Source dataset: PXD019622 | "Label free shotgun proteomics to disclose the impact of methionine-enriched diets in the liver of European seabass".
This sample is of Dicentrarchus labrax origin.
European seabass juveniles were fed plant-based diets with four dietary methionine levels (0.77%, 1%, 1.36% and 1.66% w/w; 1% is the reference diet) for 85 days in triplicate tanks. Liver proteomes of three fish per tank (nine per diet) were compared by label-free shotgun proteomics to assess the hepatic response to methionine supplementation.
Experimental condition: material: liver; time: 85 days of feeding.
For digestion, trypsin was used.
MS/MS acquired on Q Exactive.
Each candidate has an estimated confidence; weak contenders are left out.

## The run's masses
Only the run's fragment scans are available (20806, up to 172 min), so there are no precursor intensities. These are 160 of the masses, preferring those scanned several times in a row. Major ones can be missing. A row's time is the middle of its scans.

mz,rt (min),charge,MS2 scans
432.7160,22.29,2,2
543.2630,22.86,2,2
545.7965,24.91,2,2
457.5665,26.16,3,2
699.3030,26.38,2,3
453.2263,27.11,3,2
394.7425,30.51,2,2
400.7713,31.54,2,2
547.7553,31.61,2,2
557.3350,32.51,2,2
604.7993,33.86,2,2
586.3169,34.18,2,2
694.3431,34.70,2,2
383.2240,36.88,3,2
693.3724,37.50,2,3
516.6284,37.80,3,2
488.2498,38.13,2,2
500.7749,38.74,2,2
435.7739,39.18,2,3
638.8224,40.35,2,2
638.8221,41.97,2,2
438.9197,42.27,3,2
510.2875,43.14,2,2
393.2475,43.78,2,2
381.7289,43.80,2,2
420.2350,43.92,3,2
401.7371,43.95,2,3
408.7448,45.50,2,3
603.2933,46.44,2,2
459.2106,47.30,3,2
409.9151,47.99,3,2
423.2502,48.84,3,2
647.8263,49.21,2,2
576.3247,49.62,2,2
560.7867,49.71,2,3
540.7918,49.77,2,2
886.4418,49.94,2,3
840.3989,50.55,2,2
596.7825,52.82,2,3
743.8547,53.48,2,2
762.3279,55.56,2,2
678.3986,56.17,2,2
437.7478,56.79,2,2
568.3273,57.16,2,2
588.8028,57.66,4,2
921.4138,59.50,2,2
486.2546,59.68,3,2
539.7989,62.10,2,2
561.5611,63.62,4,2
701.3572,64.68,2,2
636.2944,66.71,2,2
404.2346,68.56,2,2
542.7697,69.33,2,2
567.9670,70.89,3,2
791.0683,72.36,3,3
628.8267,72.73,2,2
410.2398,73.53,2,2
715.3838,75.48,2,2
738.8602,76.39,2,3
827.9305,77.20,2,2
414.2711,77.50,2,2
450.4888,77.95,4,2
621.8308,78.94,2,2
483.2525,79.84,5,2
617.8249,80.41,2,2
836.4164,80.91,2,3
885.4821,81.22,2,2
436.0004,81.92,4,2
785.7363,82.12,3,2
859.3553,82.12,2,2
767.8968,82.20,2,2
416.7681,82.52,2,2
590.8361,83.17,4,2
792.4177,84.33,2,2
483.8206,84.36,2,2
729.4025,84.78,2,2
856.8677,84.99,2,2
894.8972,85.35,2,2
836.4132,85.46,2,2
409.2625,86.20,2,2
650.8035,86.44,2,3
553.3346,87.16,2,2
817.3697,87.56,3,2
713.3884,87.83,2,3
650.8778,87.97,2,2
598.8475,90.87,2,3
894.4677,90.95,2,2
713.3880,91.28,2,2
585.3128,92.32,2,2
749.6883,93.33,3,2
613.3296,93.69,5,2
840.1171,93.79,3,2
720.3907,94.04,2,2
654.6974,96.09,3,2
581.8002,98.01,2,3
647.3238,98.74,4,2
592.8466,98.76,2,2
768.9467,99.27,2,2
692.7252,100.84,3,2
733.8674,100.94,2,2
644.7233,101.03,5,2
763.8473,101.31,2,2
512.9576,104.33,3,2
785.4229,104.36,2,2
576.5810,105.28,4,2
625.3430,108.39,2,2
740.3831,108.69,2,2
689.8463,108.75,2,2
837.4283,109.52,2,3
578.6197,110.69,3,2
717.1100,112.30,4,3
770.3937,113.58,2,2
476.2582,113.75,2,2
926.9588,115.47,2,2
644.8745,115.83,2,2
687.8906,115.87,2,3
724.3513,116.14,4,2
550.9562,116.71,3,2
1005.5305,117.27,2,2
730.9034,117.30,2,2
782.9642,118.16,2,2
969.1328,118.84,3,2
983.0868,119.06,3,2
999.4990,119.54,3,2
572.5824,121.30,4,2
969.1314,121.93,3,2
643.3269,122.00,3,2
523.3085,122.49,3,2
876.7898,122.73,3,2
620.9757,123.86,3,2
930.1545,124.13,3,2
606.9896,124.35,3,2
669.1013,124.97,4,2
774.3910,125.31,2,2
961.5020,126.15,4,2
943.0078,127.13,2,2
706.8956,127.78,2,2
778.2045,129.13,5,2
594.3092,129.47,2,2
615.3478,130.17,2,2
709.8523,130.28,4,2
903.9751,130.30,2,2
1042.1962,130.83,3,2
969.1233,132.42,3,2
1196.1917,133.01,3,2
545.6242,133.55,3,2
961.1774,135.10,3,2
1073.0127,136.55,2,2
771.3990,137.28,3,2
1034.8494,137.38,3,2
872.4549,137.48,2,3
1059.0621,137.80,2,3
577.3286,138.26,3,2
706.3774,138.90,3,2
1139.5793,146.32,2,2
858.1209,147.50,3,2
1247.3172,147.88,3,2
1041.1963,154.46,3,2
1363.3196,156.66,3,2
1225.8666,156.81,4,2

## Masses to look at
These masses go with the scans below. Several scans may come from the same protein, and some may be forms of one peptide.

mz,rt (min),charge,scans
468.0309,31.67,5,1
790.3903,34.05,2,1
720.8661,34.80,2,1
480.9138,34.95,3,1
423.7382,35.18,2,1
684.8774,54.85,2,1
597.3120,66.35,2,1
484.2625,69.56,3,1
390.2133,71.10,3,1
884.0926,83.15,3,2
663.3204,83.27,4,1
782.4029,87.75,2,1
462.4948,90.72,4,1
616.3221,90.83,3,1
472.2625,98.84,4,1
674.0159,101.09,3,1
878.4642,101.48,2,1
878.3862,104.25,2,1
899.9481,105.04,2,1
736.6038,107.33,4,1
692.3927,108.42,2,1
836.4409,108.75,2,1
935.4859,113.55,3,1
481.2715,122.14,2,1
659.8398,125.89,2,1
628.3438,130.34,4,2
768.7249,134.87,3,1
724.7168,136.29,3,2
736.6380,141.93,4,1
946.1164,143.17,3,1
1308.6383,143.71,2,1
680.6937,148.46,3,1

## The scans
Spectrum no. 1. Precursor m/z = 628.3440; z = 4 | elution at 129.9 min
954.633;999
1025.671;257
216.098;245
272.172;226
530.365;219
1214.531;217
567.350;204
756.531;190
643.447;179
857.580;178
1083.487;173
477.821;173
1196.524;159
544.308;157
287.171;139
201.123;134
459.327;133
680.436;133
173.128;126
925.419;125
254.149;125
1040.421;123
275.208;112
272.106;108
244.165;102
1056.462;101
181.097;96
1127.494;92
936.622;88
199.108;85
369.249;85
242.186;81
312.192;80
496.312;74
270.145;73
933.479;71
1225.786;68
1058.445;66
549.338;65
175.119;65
Call: SAGVAFHSYYMASIAPTLLAALKK
Estimated probability: 99%
Other contenders: none
Labelled peaks: 954.633 = y9; 1025.671 = y10; 216.098 = b3; 530.365 = y5; 1214.531 = b11; 567.350 = internal-PTLLAA; 756.531 = y7; 643.447 = y6; 857.580 = y8; 1083.487 = b10; 477.821 = y9^2; 1196.524 = b11-H2O; 201.123 = internal-SI; 459.327 = y4; 173.128 = internal-SI-CO; 275.208 = y2; 181.097 = internal-PT-H2O; 936.622 = y9-H2O; 199.108 = internal-PT; 369.249 = internal-LLAA; 242.186 = internal-LK; 312.192 = internal-PTL; 496.312 = internal-PTLLA; 270.145 = internal-APT; 1225.786 = y12

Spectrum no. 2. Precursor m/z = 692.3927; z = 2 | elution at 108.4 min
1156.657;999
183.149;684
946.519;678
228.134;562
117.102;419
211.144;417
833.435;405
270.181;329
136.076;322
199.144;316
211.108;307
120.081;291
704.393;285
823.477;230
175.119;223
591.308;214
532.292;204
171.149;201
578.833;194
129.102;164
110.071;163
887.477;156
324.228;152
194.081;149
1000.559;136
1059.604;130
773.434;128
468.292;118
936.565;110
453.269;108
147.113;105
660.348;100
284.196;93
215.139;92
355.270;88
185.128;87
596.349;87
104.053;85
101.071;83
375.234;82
Call: VQPILELSELSR
Estimated probability: 99%
Other contenders: none
Labelled peaks: 1156.657 = y10; 183.149 = internal-PI-CO; 946.519 = y8; 228.134 = b2; 211.144 = internal-PI; 833.435 = y7; 211.108 = b2-NH3; 704.393 = y6; 175.119 = y1; 591.308 = y5; 578.833 = y10^2; 324.228 = internal-PIL; 1059.604 = y9; 453.269 = internal-PILE; 101.071 = imm Q; 375.234 = y3

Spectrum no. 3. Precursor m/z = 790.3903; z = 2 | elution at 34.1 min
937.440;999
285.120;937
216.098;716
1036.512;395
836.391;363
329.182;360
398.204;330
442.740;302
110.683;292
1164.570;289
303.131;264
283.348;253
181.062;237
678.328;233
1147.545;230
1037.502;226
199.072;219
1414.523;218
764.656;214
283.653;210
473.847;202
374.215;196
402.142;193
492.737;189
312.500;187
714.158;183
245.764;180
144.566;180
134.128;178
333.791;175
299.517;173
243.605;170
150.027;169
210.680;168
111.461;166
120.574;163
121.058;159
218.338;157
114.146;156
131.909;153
Call: SQSIQVTGTTC(+57.02)NVGK
Estimated probability: 99%
Other contenders: none
Labelled peaks: 937.440 = y9; 285.120 = b3-H2O; 216.098 = b2; 1036.512 = y10; 836.391 = y8; 329.182 = internal-QSI; 398.204 = b4-H2O; 1164.570 = y11; 303.131 = b3; 678.328 = y6; 1147.545 = y11-NH3; 199.072 = b2-NH3

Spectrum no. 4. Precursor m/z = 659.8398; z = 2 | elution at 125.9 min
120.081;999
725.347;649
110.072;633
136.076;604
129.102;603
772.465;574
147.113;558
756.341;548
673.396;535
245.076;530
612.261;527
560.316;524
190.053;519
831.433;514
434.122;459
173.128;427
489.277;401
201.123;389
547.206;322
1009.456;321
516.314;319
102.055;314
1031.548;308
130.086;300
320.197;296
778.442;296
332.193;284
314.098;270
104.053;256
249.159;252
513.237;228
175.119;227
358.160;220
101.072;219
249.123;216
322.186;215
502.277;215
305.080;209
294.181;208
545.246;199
Call: (+42.01)-M(+15.99)DEIVIAGISGR
Estimated probability: 99%
Other contenders: none
Labelled peaks: 772.465 = y8; 673.396 = y7; 560.316 = y6; 190.053 = b1; 434.122 = b3; 489.277 = y5; 547.206 = b4; 102.055 = imm E; 104.053 = imm M; 175.119 = y1; 358.160 = internal-DEI; 305.080 = b2

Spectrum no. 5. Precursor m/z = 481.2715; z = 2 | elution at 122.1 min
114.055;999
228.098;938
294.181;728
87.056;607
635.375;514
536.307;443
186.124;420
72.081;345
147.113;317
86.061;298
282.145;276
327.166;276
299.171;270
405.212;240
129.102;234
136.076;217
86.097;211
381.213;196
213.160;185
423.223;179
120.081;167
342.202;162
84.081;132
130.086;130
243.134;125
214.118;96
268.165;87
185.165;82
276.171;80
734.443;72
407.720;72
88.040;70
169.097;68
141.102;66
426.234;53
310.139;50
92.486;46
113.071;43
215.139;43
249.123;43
Call: (+42.01)-ANVVLEFK
Estimated probability: 99%
Other contenders: none
Labelled peaks: 114.055 = b1; 228.098 = b2; 294.181 = y2; 87.056 = imm N; 635.375 = y5; 536.307 = y4; 186.124 = internal-NV-CO; 72.081 = imm V; 147.113 = y1; 86.061 = a1; 327.166 = b3; 299.171 = a3; 405.212 = y3-H2O; 129.102 = y1-H2O; 86.097 = imm L/I; 213.160 = internal-VL; 423.223 = y3; 120.081 = imm F; 342.202 = internal-VLE; 84.081 = imm K-NH3; 130.086 = y1-NH3; 243.134 = internal-LE; 214.118 = internal-NV; 185.165 = internal-VL-CO; 276.171 = y2-H2O; 734.443 = y6; 426.234 = b4; 310.139 = b3-NH3; 215.139 = internal-LE-CO

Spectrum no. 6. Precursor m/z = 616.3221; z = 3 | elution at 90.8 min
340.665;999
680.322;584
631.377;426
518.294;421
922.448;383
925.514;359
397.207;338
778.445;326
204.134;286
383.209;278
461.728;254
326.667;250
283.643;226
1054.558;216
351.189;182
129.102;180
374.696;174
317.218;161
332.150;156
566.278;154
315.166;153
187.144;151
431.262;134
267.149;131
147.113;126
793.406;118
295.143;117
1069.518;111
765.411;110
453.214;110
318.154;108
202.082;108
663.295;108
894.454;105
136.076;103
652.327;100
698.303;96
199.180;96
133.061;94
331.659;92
Call: RGHTNNLEFFLSNIGK
Estimated probability: 99%
Other contenders: none
Labelled peaks: 340.665 = b6^2; 680.322 = b6; 631.377 = y6; 518.294 = y5; 922.448 = b8; 925.514 = y8; 397.207 = b7^2; 778.445 = y7; 204.134 = y2; 461.728 = b8^2; 283.643 = b5^2; 1054.558 = y9; 351.189 = b3; 129.102 = y1-H2O; 317.218 = y3; 332.150 = b6-NH3^2; 566.278 = b5; 315.166 = internal-LSN; 431.262 = y4; 267.149 = internal-FF-CO; 147.113 = y1; 793.406 = b7; 295.143 = internal-FF; 1069.518 = b9; 765.411 = a7; 453.214 = b8-NH3^2; 202.082 = internal-SN; 663.295 = b6-NH3; 894.454 = a8; 652.327 = a6; 331.659 = b6-H2O^2

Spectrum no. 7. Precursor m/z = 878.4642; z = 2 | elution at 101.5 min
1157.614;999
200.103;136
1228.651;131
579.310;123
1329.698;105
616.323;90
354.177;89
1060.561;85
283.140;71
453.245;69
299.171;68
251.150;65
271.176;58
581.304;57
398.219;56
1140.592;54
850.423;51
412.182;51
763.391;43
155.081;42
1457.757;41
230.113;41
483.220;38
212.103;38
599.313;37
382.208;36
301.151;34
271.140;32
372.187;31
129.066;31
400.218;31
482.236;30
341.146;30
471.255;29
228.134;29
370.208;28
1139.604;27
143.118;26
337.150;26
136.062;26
Call: GAAVQTAPPLSFPAIC(+57.02)R
Estimated probability: 99%
Other contenders: none
Labelled peaks: 1157.614 = y10; 200.103 = b3; 1228.651 = y11; 579.310 = y10^2; 1329.698 = y12; 616.323 = y5; 1060.561 = y9; 283.140 = internal-QTA-H2O; 299.171 = b4; 271.176 = a4; 581.304 = b7-H2O; 850.423 = y7; 763.391 = y6; 1457.757 = y13; 230.113 = internal-QT; 212.103 = internal-QT-H2O; 599.313 = b7; 301.151 = internal-QTA; 129.066 = b2; 400.218 = internal-AVQT; 228.134 = internal-VQ; 370.208 = internal-AAVQ; 1139.604 = y10-H2O

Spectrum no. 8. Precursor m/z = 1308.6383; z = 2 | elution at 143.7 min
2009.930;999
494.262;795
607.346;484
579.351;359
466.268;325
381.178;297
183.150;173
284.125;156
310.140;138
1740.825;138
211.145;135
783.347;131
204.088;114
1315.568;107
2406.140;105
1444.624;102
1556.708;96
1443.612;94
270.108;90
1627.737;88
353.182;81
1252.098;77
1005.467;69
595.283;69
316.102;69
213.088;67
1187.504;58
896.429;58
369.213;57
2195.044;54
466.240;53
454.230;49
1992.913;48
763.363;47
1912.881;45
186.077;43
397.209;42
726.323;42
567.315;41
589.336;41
Call: LPPDAIPGDLALQQC(+57.02)MLGMEFSGR
Estimated probability: 99%
Other contenders: none
Labelled peaks: 2009.930 = y18; 494.262 = b5; 607.346 = b6; 579.351 = a6; 466.268 = a5; 381.178 = internal-PPDA; 183.150 = a2; 284.125 = internal-PDA; 310.140 = internal-PPD; 1740.825 = y15; 211.145 = b2; 783.347 = y7; 1315.568 = y11; 2406.140 = y22; 1444.624 = y12 isotope; 1556.708 = y13; 1443.612 = y12; 270.108 = internal-PGD; 1627.737 = y14; 1252.098 = y23^2; 1005.467 = y18^2; 595.283 = y5; 213.088 = internal-PD; 1187.504 = y10; 896.429 = y8; 466.240 = y4; 454.230 = internal-PGDLA; 1992.913 = y18-NH3; 1912.881 = y17; 397.209 = internal-PDAI; 726.323 = y6; 567.315 = internal-PGDLAL; 589.336 = b6-H2O

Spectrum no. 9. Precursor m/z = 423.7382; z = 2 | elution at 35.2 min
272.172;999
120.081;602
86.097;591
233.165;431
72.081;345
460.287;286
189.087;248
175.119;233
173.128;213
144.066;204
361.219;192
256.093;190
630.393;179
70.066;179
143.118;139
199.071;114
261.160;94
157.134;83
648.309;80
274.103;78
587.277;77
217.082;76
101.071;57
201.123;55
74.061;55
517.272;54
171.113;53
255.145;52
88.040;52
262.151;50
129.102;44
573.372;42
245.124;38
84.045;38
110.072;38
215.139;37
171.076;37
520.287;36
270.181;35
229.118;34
Call: DTGLVVSR
Estimated probability: 99%
Other contenders: none
Labelled peaks: 86.097 = imm L/I; 72.081 = imm V; 460.287 = y4; 189.087 = a2; 175.119 = y1; 361.219 = y3; 256.093 = b3-H2O; 630.393 = y6; 143.118 = internal-GL-CO; 199.071 = b2-H2O; 274.103 = b3; 217.082 = b2; 74.061 = imm T; 171.113 = internal-GL; 88.040 = a1; 262.151 = y2; 573.372 = y5; 245.124 = y2-NH3; 270.181 = internal-GLV

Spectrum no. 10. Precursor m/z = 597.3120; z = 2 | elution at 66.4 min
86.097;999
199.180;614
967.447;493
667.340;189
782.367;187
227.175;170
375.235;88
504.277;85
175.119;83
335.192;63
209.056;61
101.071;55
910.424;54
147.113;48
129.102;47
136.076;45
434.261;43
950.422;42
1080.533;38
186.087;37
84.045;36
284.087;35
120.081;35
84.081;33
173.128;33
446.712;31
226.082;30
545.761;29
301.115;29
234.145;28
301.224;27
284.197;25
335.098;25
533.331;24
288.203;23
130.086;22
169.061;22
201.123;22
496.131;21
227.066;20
Call: LLGQDYESLR
Estimated probability: 99%
Other contenders: none
Labelled peaks: 86.097 = imm L/I; 199.180 = a2; 967.447 = y8; 667.340 = y5; 782.367 = y6; 227.175 = b2; 375.235 = y3; 504.277 = y4; 175.119 = y1; 101.071 = imm Q; 910.424 = y7; 136.076 = imm Y; 950.422 = y8-NH3; 1080.533 = y9; 186.087 = internal-GQ; 84.045 = imm E-H2O; 173.128 = internal-SL-CO; 446.712 = y7-H2O^2; 301.115 = internal-GQD; 284.197 = b3; 288.203 = y2; 201.123 = internal-SL

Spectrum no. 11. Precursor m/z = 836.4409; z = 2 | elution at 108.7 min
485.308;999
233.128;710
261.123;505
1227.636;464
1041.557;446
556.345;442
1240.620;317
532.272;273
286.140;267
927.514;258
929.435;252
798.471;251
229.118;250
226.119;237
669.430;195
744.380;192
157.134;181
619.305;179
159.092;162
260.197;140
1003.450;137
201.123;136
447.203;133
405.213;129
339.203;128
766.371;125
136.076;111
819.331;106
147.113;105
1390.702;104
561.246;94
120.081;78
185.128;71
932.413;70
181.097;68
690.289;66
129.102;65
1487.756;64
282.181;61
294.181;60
Call: no reliable match

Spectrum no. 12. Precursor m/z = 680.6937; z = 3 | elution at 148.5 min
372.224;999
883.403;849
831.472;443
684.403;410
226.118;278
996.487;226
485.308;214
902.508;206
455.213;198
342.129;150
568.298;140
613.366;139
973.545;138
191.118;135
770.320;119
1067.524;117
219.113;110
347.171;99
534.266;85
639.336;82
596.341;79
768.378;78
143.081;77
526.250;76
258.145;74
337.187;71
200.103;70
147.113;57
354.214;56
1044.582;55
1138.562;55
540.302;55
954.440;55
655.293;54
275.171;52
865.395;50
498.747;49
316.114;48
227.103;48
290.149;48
Call: LPEDIAEDIAAAFAQLPQK
Estimated probability: 98%
Other contenders: none
Labelled peaks: 372.224 = y3; 883.403 = b8; 831.472 = y7; 684.403 = y6; 226.118 = internal-PQ; 996.487 = b9; 485.308 = y4; 902.508 = y8; 455.213 = b4; 342.129 = internal-PED; 568.298 = b5; 613.366 = y5; 973.545 = y9; 191.118 = internal-AF-CO; 1067.524 = b10; 219.113 = internal-AF; 347.171 = internal-FAQ; 639.336 = b6; 596.341 = y5-NH3; 768.378 = b7; 143.081 = internal-AA; 526.250 = internal-PEDIA; 258.145 = y2-NH3; 200.103 = internal-AQ; 147.113 = y1; 354.214 = y3-H2O; 1044.582 = y10; 1138.562 = b11; 540.302 = a5; 655.293 = internal-PEDIAE; 275.171 = y2; 865.395 = b8-H2O; 316.114 = internal-AED; 227.103 = internal-PE; 290.149 = internal-AAF

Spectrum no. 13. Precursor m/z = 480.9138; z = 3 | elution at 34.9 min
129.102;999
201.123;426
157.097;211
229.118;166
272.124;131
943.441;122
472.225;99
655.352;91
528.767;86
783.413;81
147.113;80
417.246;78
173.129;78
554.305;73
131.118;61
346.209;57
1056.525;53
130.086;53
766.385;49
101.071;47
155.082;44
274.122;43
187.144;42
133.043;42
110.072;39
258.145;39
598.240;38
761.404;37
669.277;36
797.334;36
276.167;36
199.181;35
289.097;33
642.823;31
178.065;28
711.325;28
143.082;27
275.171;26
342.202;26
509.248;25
Call: GVDILC(+57.02)QTHAAQK
Estimated probability: 99%
Other contenders: none
Labelled peaks: 129.102 = a2; 201.123 = internal-DI-CO; 157.097 = b2; 229.118 = internal-DI; 272.124 = b3; 943.441 = y8; 472.225 = y8^2; 655.352 = y6; 528.767 = y9^2; 783.413 = y7; 147.113 = y1; 417.246 = y4; 554.305 = y5; 346.209 = y3; 1056.525 = y9; 130.086 = y1-NH3; 766.385 = y7-NH3; 101.071 = imm Q; 274.122 = internal-LC(+57.02); 133.043 = imm C(cam); 110.072 = imm H; 258.145 = y2-NH3; 289.097 = internal-C(+57.02)Q; 642.823 = y11^2; 143.082 = internal-AA; 275.171 = y2; 342.202 = internal-DIL

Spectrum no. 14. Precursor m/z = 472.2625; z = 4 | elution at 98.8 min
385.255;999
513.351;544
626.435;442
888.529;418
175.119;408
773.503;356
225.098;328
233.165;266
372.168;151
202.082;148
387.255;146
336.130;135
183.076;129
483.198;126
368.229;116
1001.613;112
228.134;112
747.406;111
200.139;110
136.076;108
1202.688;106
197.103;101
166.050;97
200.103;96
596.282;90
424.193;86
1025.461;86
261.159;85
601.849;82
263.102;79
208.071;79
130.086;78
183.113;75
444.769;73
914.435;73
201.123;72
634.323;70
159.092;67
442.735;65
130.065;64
Call: AQSHFLSNLDFLKPIR
Estimated probability: 99%
Other contenders: none
Labelled peaks: 385.255 = y3; 513.351 = y4; 626.435 = y5; 888.529 = y7; 175.119 = y1; 773.503 = y6; 225.098 = internal-SH; 233.165 = internal-FL-CO; 372.168 = internal-SHF; 202.082 = internal-SN; 387.255 = y6^2; 183.076 = b2-NH3; 368.229 = y3-NH3; 1001.613 = y8; 228.134 = internal-NL; 200.139 = internal-NL-CO; 1202.688 = y10; 197.103 = internal-SH-CO; 200.103 = b2; 424.193 = b4; 261.159 = internal-FL; 601.849 = y10^2; 263.102 = internal-DF; 183.113 = internal-LS-H2O; 444.769 = y7^2; 201.123 = internal-LS

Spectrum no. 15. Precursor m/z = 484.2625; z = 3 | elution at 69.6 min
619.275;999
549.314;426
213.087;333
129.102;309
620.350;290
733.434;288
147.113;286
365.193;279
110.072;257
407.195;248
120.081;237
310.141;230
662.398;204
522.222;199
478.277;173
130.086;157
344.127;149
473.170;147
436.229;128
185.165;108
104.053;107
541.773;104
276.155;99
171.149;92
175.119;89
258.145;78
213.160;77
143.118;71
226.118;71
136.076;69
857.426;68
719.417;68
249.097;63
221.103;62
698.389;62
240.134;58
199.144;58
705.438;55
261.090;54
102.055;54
Call: LNHIAIAVPDMEK
Estimated probability: 99%
Other contenders: none
Labelled peaks: 619.275 = y5; 549.314 = b5; 213.087 = internal-PD; 129.102 = y1-H2O; 733.434 = b7; 147.113 = y1; 365.193 = b3; 110.072 = imm H; 407.195 = y3; 310.141 = y5^2; 662.398 = b6; 522.222 = y4; 478.277 = b4; 130.086 = y1-NH3; 344.127 = internal-PDM; 473.170 = internal-PDME; 436.229 = internal-NHIA; 104.053 = imm M; 276.155 = y2; 258.145 = y2-H2O; 705.438 = a7; 261.090 = internal-ME; 102.055 = imm E

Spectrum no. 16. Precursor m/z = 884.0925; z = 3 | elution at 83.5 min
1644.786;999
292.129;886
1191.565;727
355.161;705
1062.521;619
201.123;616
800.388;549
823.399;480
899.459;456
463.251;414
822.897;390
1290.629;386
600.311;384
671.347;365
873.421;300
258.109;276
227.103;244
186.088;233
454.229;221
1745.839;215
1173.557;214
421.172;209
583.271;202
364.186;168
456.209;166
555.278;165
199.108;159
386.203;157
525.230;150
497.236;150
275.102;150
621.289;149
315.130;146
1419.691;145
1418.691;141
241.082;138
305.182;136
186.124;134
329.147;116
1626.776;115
Call: SLYQEANVTPEQVEYVEAHGTGTK
Estimated probability: 99%
Other contenders: none
Labelled peaks: 1644.786 = y15; 292.129 = internal-YQ; 1191.565 = y11; 355.161 = internal-PEQ; 1062.521 = y10; 201.123 = b2; 800.388 = y8; 823.399 = y15^2 isotope; 899.459 = y9; 463.251 = y5; 822.897 = y15^2; 1290.629 = y12; 600.311 = y6; 671.347 = y7; 873.421 = y16^2; 258.109 = internal-QE; 227.103 = internal-PE; 186.088 = internal-AN; 454.229 = internal-PEQV; 1745.839 = y16; 1173.557 = b21^2; 421.172 = internal-YQE; 583.271 = internal-PEQVE; 364.186 = b3; 456.209 = internal-TPEQ; 199.108 = internal-TP; 386.203 = internal-ANVT; 621.289 = b5; 315.130 = internal-EAN; 1419.691 = y13 isotope; 1418.691 = y13; 305.182 = y3; 329.147 = internal-QEA; 1626.776 = y15-H2O

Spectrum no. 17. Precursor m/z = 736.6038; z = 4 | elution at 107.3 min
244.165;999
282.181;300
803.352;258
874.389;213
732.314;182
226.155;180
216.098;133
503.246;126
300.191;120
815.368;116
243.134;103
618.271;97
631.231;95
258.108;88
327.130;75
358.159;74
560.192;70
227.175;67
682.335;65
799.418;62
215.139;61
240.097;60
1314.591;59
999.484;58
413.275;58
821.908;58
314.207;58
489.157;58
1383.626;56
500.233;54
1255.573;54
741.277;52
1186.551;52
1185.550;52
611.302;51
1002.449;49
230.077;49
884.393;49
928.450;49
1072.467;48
Call: VSILEDAALDSFHSQISQQAANDSGDPK
Estimated probability: 90%
Other contenders: none
Labelled peaks: 244.165 = y2; 282.181 = b3-H2O; 803.352 = y8; 874.389 = y9; 732.314 = y7; 226.155 = y2-H2O; 216.098 = internal-SQ; 503.246 = y5; 300.191 = b3; 243.134 = internal-LE; 618.271 = y6; 258.108 = internal-DAA; 358.159 = internal-LED; 227.175 = internal-IL; 799.418 = b8; 215.139 = internal-LE-CO; 413.275 = b4; 314.207 = internal-SIL; 1002.449 = y10; 230.077 = internal-ND

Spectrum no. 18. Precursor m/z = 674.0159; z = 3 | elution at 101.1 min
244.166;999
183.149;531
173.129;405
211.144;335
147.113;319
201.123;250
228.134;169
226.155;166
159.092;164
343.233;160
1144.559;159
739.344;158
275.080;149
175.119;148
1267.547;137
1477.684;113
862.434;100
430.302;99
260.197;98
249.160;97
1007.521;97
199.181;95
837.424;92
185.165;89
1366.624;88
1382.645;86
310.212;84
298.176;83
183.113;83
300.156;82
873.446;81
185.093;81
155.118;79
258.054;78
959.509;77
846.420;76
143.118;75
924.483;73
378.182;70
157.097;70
Call: ISPLVQWDHAQTWDVPK
Estimated probability: 90%
Other contenders: none
Labelled peaks: 244.166 = y2; 183.149 = internal-PL-CO; 173.129 = a2; 211.144 = internal-PL; 147.113 = y1; 201.123 = b2; 228.134 = internal-VQ; 226.155 = y2-H2O; 159.092 = imm W; 343.233 = y3; 1382.645 = y11; 310.212 = internal-PLV; 298.176 = b3; 183.113 = b2-H2O; 873.446 = y7; 185.093 = internal-SP; 157.097 = internal-SP-CO

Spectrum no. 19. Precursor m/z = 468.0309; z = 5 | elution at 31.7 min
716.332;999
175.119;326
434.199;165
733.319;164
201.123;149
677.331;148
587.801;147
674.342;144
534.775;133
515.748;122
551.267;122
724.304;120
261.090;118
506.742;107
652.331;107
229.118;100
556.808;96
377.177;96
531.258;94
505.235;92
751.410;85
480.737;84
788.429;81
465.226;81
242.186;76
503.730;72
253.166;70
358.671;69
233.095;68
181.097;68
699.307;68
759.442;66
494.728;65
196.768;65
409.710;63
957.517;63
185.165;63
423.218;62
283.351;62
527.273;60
Call: IC(+57.02)ANHHITTAMELKPNAGSDR
Estimated probability: 90%
Other contenders: none
Labelled peaks: 716.332 = y7; 175.119 = y1; 434.199 = y4; 733.319 = b6; 534.775 = y10-H2O^2; 515.748 = b9-H2O^2; 551.267 = b10-H2O^2; 261.090 = internal-ME; 377.177 = y3; 505.235 = y5; 465.226 = b8-H2O^2; 242.186 = internal-LK; 358.671 = y7^2; 233.095 = internal-ME-CO; 699.307 = y7-NH3; 957.517 = y9

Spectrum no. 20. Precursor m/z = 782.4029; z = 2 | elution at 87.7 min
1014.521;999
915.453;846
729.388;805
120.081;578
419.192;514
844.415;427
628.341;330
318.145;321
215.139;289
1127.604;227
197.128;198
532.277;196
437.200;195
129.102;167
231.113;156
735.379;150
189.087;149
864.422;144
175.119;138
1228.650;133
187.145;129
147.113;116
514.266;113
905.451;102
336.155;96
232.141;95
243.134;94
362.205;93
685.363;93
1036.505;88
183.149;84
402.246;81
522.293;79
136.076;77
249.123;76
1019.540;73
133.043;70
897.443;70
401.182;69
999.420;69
Call: TSFTIVADTPENLR
Estimated probability: 99%
Other contenders: none
Labelled peaks: 1014.521 = y9; 915.453 = y8; 729.388 = y6; 120.081 = imm F; 419.192 = b4-H2O; 844.415 = y7; 628.341 = y5; 318.145 = b3-H2O; 215.139 = internal-TI; 1127.604 = y10; 197.128 = internal-TI-H2O; 532.277 = b5-H2O; 437.200 = b4; 231.113 = internal-FT-H2O; 189.087 = b2; 175.119 = y1; 1228.650 = y11; 187.145 = internal-TI-CO; 514.266 = y4-NH3; 336.155 = b3; 362.205 = internal-FTI; 402.246 = y3; 249.123 = internal-FT; 897.443 = y8-H2O

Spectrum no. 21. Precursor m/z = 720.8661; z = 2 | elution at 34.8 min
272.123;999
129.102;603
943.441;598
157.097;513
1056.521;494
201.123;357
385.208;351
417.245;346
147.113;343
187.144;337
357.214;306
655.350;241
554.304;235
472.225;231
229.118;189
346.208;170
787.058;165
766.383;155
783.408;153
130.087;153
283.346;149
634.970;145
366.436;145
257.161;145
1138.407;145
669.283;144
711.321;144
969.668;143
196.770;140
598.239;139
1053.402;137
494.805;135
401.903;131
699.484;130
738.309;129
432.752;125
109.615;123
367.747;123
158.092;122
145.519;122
The same neutral mass as scan 13, at another charge and at about the same time. Shared peaks include that scan's y3, y4, y5, y6, y7, y8, y8^2 and y9.
Call: GVDILC(+57.02)QTHAAQK
Estimated probability: 99%
Other contenders: none
Labelled peaks: 272.123 = b3; 129.102 = a2; 943.441 = y8; 157.097 = b2; 1056.521 = y9; 201.123 = internal-DI-CO; 385.208 = b4; 417.245 = y4; 147.113 = y1; 357.214 = a4; 655.350 = y6; 554.304 = y5; 472.225 = y8^2; 229.118 = internal-DI; 346.208 = y3; 766.383 = y7-NH3; 783.408 = y7; 130.087 = y1-NH3; 257.161 = y2-H2O

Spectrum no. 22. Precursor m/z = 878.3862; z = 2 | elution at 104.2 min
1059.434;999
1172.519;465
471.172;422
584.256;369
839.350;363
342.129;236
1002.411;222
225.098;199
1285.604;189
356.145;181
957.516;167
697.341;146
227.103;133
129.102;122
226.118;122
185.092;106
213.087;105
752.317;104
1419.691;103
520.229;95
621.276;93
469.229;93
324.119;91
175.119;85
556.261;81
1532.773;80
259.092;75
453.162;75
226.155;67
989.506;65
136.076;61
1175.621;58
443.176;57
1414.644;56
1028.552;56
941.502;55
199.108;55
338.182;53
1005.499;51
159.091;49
Call: DPEELLGYSMTGC(+57.02)QR
Estimated probability: 99%
Other contenders: none
Labelled peaks: 1059.434 = y9; 1172.519 = y10; 471.172 = b4; 584.256 = b5; 839.350 = y7; 342.129 = b3; 1002.411 = y8; 1285.604 = y11; 356.145 = internal-PEE; 697.341 = b6; 227.103 = internal-PE; 185.092 = a2; 213.087 = b2; 752.317 = y6; 520.229 = y4; 621.276 = y5; 469.229 = internal-PEEL; 324.119 = b3-H2O; 175.119 = y1; 556.261 = a5; 259.092 = internal-EE; 453.162 = b4-H2O; 136.076 = imm Y; 443.176 = a4; 1414.644 = y12; 199.108 = internal-PE-CO
Probably mixed in: SHIEDFAPEVAWVTR, charge 2, m/z 878.94; its peaks: 225.098 = b2; 338.182 = b3; 957.516 = y8; 1028.552 = y9; 1175.621 = y10; 1419.691 = y12; 1532.773 = y13

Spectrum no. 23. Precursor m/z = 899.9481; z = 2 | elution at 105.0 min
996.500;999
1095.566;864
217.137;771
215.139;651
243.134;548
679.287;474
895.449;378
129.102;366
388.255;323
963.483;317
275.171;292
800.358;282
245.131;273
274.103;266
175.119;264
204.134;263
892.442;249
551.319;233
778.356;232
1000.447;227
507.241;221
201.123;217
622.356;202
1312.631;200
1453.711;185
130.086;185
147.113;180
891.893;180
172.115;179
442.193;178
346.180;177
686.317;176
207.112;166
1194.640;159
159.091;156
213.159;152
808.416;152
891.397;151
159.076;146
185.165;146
Call: MLTGDSVVTSGEAYLAGK
Estimated probability: 99%
Other contenders: none
Labelled peaks: 996.500 = y10; 1095.566 = y11; 217.137 = a2; 215.139 = internal-LT; 895.449 = y9; 129.102 = y1-H2O; 388.255 = y4; 275.171 = y3; 245.131 = b2; 274.103 = internal-TGD; 204.134 = y2; 551.319 = y5; 201.123 = internal-VT; 622.356 = y6; 1453.711 = y15; 130.086 = y1-NH3; 147.113 = y1; 346.180 = b3; 686.317 = b7-H2O; 1194.640 = y12; 808.416 = y8; 159.076 = internal-TG

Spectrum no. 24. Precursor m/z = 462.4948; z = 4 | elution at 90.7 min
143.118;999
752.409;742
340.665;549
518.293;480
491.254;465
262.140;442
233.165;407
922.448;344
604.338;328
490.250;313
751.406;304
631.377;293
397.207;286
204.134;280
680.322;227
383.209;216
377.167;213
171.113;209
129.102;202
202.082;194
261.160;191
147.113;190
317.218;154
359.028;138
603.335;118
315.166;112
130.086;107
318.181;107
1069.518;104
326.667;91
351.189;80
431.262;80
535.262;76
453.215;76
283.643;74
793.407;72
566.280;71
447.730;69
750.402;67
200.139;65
Same neutral mass as scan 6, at another charge and at about the same time. Shared peaks include that scan's b8, b9, y1, y2, y3, y4, y5 and y6.
Call: RGHTNNLEFFLSNIGK
Estimated probability: 99%
Other contenders: none
Labelled peaks: 340.665 = b6^2; 518.293 = y5; 922.448 = b8; 631.377 = y6; 397.207 = b7^2; 204.134 = y2; 680.322 = b6; 129.102 = y1-H2O; 147.113 = y1; 317.218 = y3; 315.166 = internal-LSN; 130.086 = y1-NH3; 1069.518 = b9; 351.189 = b3; 431.262 = y4; 535.262 = b9^2; 453.215 = b8-NH3^2; 283.643 = b5^2; 793.407 = b7; 566.280 = b5

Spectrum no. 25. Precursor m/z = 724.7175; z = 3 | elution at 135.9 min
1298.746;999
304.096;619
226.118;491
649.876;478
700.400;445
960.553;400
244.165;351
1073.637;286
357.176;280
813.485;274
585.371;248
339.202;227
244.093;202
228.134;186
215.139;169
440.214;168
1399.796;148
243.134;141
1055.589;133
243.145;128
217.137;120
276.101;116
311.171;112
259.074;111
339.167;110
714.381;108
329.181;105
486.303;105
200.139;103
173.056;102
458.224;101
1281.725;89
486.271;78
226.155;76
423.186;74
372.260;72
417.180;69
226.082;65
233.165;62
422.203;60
Call: DGMLENLTPQLFLDVNKPK
Estimated probability: 99%
Other contenders: none
Labelled peaks: 1298.746 = y11; 304.096 = b3; 226.118 = internal-PQ; 649.876 = y11^2; 700.400 = y6; 960.553 = y8; 244.165 = y2; 1073.637 = y9; 357.176 = internal-LEN; 813.485 = y7; 585.371 = y5; 339.202 = internal-PQL; 244.093 = internal-EN; 228.134 = internal-NL; 215.139 = internal-LT; 1399.796 = y12; 243.134 = internal-LE; 243.145 = internal-NK; 276.101 = a3; 311.171 = internal-NLT-H2O; 339.167 = internal-LEN-H2O; 714.381 = internal-PQLFLD; 329.181 = internal-NLT; 486.303 = y4; 200.139 = internal-NL-CO; 173.056 = b2; 458.224 = internal-ENLT; 1281.725 = y11-NH3; 486.271 = internal-PQLF; 226.155 = y2-H2O; 372.260 = y3; 417.180 = b4; 226.082 = internal-EN-H2O

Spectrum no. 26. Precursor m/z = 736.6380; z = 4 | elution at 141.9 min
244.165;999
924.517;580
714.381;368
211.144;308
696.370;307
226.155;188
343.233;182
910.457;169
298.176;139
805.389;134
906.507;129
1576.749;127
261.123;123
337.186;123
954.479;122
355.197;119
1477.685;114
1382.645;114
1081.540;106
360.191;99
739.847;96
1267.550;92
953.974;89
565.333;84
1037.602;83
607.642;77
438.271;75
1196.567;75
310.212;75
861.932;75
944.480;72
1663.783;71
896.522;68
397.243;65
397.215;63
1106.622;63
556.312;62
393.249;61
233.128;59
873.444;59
Compared with scan 18, the neutral mass is about 923.50 Da heavier. The peaks in common include scan 18's y2, y3, y7 and y11.
Call: YPVPVGTPLISPLVQWDHAQTWDVPK
Estimated probability: 98%
Other contenders: none
Labelled peaks: 244.165 = y2; 924.517 = b9; 714.381 = b7; 211.144 = internal-PL; 696.370 = b7-H2O; 226.155 = y2-H2O; 343.233 = y3; 910.457 = y15^2; 298.176 = internal-ISP; 805.389 = y13^2; 906.507 = b9-H2O; 261.123 = b2; 954.479 = y16^2 isotope; 355.197 = internal-PVGT; 1382.645 = y11; 1081.540 = y9; 360.191 = b3; 953.974 = y16^2; 565.333 = internal-PVGTPL; 1037.602 = b10; 438.271 = internal-PLVQ; 1196.567 = y10; 310.212 = internal-PLV; 861.932 = y14^2; 944.480 = y8; 896.522 = a9; 397.243 = internal-SPLV; 1106.622 = b11-H2O; 556.312 = b5; 393.249 = internal-PVPV; 233.128 = a2; 873.444 = y7

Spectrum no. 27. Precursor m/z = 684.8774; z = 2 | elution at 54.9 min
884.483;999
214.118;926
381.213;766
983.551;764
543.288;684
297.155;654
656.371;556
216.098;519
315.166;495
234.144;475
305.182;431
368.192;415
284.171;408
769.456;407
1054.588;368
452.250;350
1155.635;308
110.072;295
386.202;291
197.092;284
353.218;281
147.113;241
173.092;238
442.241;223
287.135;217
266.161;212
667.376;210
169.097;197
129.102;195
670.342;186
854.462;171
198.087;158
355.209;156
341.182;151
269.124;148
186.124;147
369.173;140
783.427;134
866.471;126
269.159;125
Call: VNTAVDLITSAHK
Estimated probability: 99%
Other contenders: none
Labelled peaks: 884.483 = y8; 214.118 = b2; 983.551 = y9; 543.288 = y5; 297.155 = b3-H2O; 656.371 = y6; 216.098 = internal-NT; 315.166 = b3; 368.192 = b4-H2O; 284.171 = y2; 769.456 = y7; 1054.588 = y10; 1155.635 = y11; 110.072 = imm H; 386.202 = b4; 197.092 = b2-NH3; 147.113 = y1; 173.092 = internal-TA; 442.241 = y4; 287.135 = internal-NTA; 266.161 = y2-H2O; 129.102 = y1-H2O; 198.087 = internal-NT-H2O; 355.209 = y3; 269.124 = internal-NTA-H2O; 186.124 = a2; 369.173 = b4-NH3; 866.471 = y8-H2O

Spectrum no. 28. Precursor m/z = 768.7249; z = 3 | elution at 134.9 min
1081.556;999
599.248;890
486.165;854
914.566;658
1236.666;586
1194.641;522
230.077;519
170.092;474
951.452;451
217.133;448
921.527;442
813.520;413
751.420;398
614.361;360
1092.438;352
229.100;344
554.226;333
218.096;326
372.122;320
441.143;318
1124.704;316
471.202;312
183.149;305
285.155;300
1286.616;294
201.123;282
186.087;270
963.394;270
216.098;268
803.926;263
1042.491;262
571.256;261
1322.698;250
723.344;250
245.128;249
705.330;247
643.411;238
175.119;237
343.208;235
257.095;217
Call: C(+39.99)LDNIVAGGVQIC(+57.02)GLHATVAPR
Estimated probability: 75%
Other contenders: none of these (prob. 25%)
Labelled peaks: 1081.556 = y10; 599.248 = b5; 486.165 = b4; 1194.641 = y11; 230.077 = internal-DN; 921.527 = y9; 751.420 = y7; 614.361 = y6; 229.100 = a2; 372.122 = b3; 285.155 = internal-GVQ; 201.123 = internal-TV; 186.087 = internal-AGG; 803.926 = y16^2; 571.256 = a5; 1322.698 = y12; 175.119 = y1; 343.208 = y3; 257.095 = b2

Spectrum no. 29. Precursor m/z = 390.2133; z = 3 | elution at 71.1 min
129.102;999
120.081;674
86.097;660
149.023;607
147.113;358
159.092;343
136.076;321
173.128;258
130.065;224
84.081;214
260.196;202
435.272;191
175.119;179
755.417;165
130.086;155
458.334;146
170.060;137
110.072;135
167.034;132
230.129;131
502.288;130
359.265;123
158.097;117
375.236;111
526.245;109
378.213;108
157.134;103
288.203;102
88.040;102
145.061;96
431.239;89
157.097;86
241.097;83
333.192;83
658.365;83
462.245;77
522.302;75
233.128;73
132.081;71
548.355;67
Call: GVWAPNLHFK
Estimated probability: 99%
Other contenders: none
Labelled peaks: 129.102 = a2; 120.081 = imm F; 86.097 = imm L/I; 147.113 = y1; 159.092 = imm W; 84.081 = imm K-NH3; 755.417 = y6; 130.086 = y1-NH3; 110.072 = imm H; 378.213 = y6^2; 431.239 = y3; 157.097 = b2; 658.365 = y5; 462.245 = internal-PNLH

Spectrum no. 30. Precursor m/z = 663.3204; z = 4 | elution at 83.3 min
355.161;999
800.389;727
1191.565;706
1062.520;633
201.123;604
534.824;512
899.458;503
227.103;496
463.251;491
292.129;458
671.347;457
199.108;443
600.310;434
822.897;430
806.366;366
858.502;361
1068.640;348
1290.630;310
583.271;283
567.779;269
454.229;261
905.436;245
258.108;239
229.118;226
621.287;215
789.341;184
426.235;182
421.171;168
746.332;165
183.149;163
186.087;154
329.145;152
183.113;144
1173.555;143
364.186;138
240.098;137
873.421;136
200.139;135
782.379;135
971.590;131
Same neutral mass as scan 16, at another charge and at about the same time. Recurring here: that scan's y7, y8, y9, y10, y11, y12, y15^2 and y16^2.
Call: SLYQEANVTPEQVEYVEAHGTGTK
Estimated probability: 99%
Other contenders: none
Labelled peaks: 355.161 = internal-PEQ; 800.389 = y8; 1191.565 = y11; 1062.520 = y10; 201.123 = b2; 899.458 = y9; 227.103 = internal-PE; 463.251 = y5; 292.129 = internal-YQ; 671.347 = y7; 199.108 = internal-TP; 600.310 = y6; 822.897 = y15^2; 806.366 = b7; 1290.630 = y12; 583.271 = internal-PEQVE; 454.229 = internal-PEQV; 905.436 = b8; 258.108 = internal-QE; 229.118 = internal-VE; 621.287 = b5; 789.341 = b7-NH3; 421.171 = internal-YQE; 746.332 = internal-PEQVEY; 186.087 = internal-AN; 329.145 = internal-QEA; 183.113 = b2-H2O; 1173.555 = b21^2; 364.186 = b3; 240.098 = internal-QE-H2O; 873.421 = y16^2; 782.379 = y8-H2O

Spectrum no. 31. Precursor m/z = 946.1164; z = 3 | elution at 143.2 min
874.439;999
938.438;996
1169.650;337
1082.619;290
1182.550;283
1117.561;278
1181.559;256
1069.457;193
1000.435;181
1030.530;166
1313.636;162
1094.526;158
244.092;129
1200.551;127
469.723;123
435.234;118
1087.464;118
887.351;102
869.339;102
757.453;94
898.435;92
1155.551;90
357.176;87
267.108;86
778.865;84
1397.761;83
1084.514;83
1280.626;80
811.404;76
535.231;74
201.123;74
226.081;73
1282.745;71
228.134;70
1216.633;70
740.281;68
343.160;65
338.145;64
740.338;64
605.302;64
Call: EHAADESFLSLLNEVSGVPTASM(+15.99)PYR
Estimated probability: 99%
Other contenders: none
Labelled peaks: 874.439 = y8-CH4SO; 938.438 = y8; 1182.550 = b11-H2O; 1117.561 = y11-CH4SO; 1181.559 = y11; 1069.457 = b10-H2O; 1000.435 = b9; 1030.530 = y10-CH4SO; 1313.636 = b12; 1094.526 = y10; 244.092 = internal-NE; 1200.551 = b11; 469.723 = y8^2; 435.234 = y3; 1087.464 = b10; 887.351 = b8; 869.339 = b8-H2O; 357.176 = internal-LNE; 267.108 = b2; 778.865 = b14^2; 1280.626 = y12; 535.231 = b10-H2O^2; 201.123 = internal-LS; 226.081 = internal-NE-H2O; 228.134 = internal-LN; 1216.633 = y12-CH4SO; 740.281 = b7; 343.160 = internal-NEV; 338.145 = b3; 740.338 = y6; 605.302 = y5-CH4SO

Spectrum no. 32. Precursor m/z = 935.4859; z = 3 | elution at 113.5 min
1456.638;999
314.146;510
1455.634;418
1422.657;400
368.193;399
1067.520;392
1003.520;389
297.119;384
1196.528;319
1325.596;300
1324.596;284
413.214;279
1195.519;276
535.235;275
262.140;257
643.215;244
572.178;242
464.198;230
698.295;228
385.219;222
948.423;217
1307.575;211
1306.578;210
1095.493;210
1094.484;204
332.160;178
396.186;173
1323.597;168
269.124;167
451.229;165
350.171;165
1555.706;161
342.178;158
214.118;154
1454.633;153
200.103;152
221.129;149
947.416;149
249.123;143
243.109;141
Call: QGQC(+57.02)DAALVGGVNLLLKPNTSVQFM(+15.99)K
Estimated probability: 60%
Other contenders: none of these (prob. 40%)
Labelled peaks: 314.146 = b3; 1067.520 = y9; 1003.520 = y9-CH4SO; 297.119 = b3-NH3; 643.215 = b6-NH3; 572.178 = b5-NH3

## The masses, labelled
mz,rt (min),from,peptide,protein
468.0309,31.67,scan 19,IC(+57.02)ANHHITTAMELKPNAGSDR,ranbp1
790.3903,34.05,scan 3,SQSIQVTGTTC(+57.02)NVGK,Dehydrogenase/reductase (SDR family) member 4 (A0A8C4GKD3)
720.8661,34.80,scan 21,GVDILC(+57.02)QTHAAQK,Bcl-2-like protein 15 (A0A8C4HGK2)
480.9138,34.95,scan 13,GVDILC(+57.02)QTHAAQK,Bcl-2-like protein 15 (A0A8C4HGK2)
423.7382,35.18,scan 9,DTGLVVSR,Fatty acid synthase (A0A8C4H7B7)
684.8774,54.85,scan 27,VNTAVDLITSAHK,Fatty acid synthase (A0A8C4H7B7)
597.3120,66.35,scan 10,LLGQDYESLR,capn1
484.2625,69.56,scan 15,LNHIAIAVPDMEK,mcee
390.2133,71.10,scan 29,GVWAPNLHFK,Fatty acid synthase (A0A8C4H7B7)
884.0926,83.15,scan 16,SLYQEANVTPEQVEYVEAHGTGTK,Fatty acid synthase (A0A8C4H7B7)
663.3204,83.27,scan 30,SLYQEANVTPEQVEYVEAHGTGTK,Fatty acid synthase (A0A8C4H7B7)
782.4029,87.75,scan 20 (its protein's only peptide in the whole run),TSFTIVADTPENLR,LIM zinc-binding domain-containing Nebulette-like (A0A8P4KT11) (rests on one peptide)
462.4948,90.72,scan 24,RGHTNNLEFFLSNIGK,Fatty acid synthase (A0A8C4H7B7)
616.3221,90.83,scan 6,RGHTNNLEFFLSNIGK,Fatty acid synthase (A0A8C4H7B7)
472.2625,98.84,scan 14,AQSHFLSNLDFLKPIR,P-type phospholipid transporter (A0A8C4HAU3)
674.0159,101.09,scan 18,ISPLVQWDHAQTWDVPK,Fatty acid synthase (A0A8C4H7B7)
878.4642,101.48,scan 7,GAAVQTAPPLSFPAIC(+57.02)R,Fatty acid synthase (A0A8C4H7B7)
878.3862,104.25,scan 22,DPEELLGYSMTGC(+57.02)QR,Fatty acid synthase (A0A8C4H7B7)
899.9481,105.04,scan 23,MLTGDSVVTSGEAYLAGK,P-type phospholipid transporter (A0A8C4HAU3)
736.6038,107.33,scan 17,VSILEDAALDSFHSQISQQAANDSGDPK,Fatty acid synthase (A0A8C4H7B7)
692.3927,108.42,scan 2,VQPILELSELSR,myo18ab
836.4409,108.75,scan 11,unlabelled,-
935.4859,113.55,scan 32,QGQC(+57.02)DAALVGGVNLLLKPNTSVQFM(+15.99)K (uncertain),"Fatty acid synthase (A0A8C4H7B7), if the peptide is right"
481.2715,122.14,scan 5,(+42.01)-ANVVLEFK,Aminopeptidase like 1 (A0A8P4G9P6)
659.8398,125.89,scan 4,(+42.01)-M(+15.99)DEIVIAGISGR,Fatty acid synthase (A0A8C4H7B7)
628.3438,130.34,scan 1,SAGVAFHSYYMASIAPTLLAALKK,Fatty acid synthase (A0A8C4H7B7)
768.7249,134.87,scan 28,C(+39.99)LDNIVAGGVQIC(+57.02)GLHATVAPR (uncertain),"Fatty acid synthase (A0A8C4H7B7), if the peptide is right"
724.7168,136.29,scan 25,DGMLENLTPQLFLDVNKPK,Fatty acid synthase (A0A8C4H7B7)
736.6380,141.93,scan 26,YPVPVGTPLISPLVQWDHAQTWDVPK,Fatty acid synthase (A0A8C4H7B7)
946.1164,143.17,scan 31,EHAADESFLSLLNEVSGVPTASM(+15.99)PYR,Fatty acid synthase (A0A8C4H7B7)
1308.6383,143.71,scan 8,LPPDAIPGDLALQQC(+57.02)MLGMEFSGR,Fatty acid synthase (A0A8C4H7B7)
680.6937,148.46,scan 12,LPEDIAEDIAAAFAQLPQK,UDP-glucuronosyltransferase (A0A8P4KMC6)

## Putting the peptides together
- Scans 1, 4, 6, 7, 8, 9, 16, 17, 18, 22, 24, 25, 26, 27, 29, 30 and 31: 15 peptides of Fatty acid synthase (A0A8C4H7B7). These scans cover residues 1-12, 123-137, 311-334, 387-396, 479-504, 565-572, 713-736, 823-838, 857-882, 995-1022, 1614-1637, 1893-1909, 2008-2026 and 2425-2437 of its 2539 residues. Scans 28 and 32 may belong here too.
- Scans 14 and 23: 2 peptides of P-type phospholipid transporter (LOC127354138, A0A8C4HAU3). These scans cover residues 230-245 and 1977-1994 of its 2281 residues.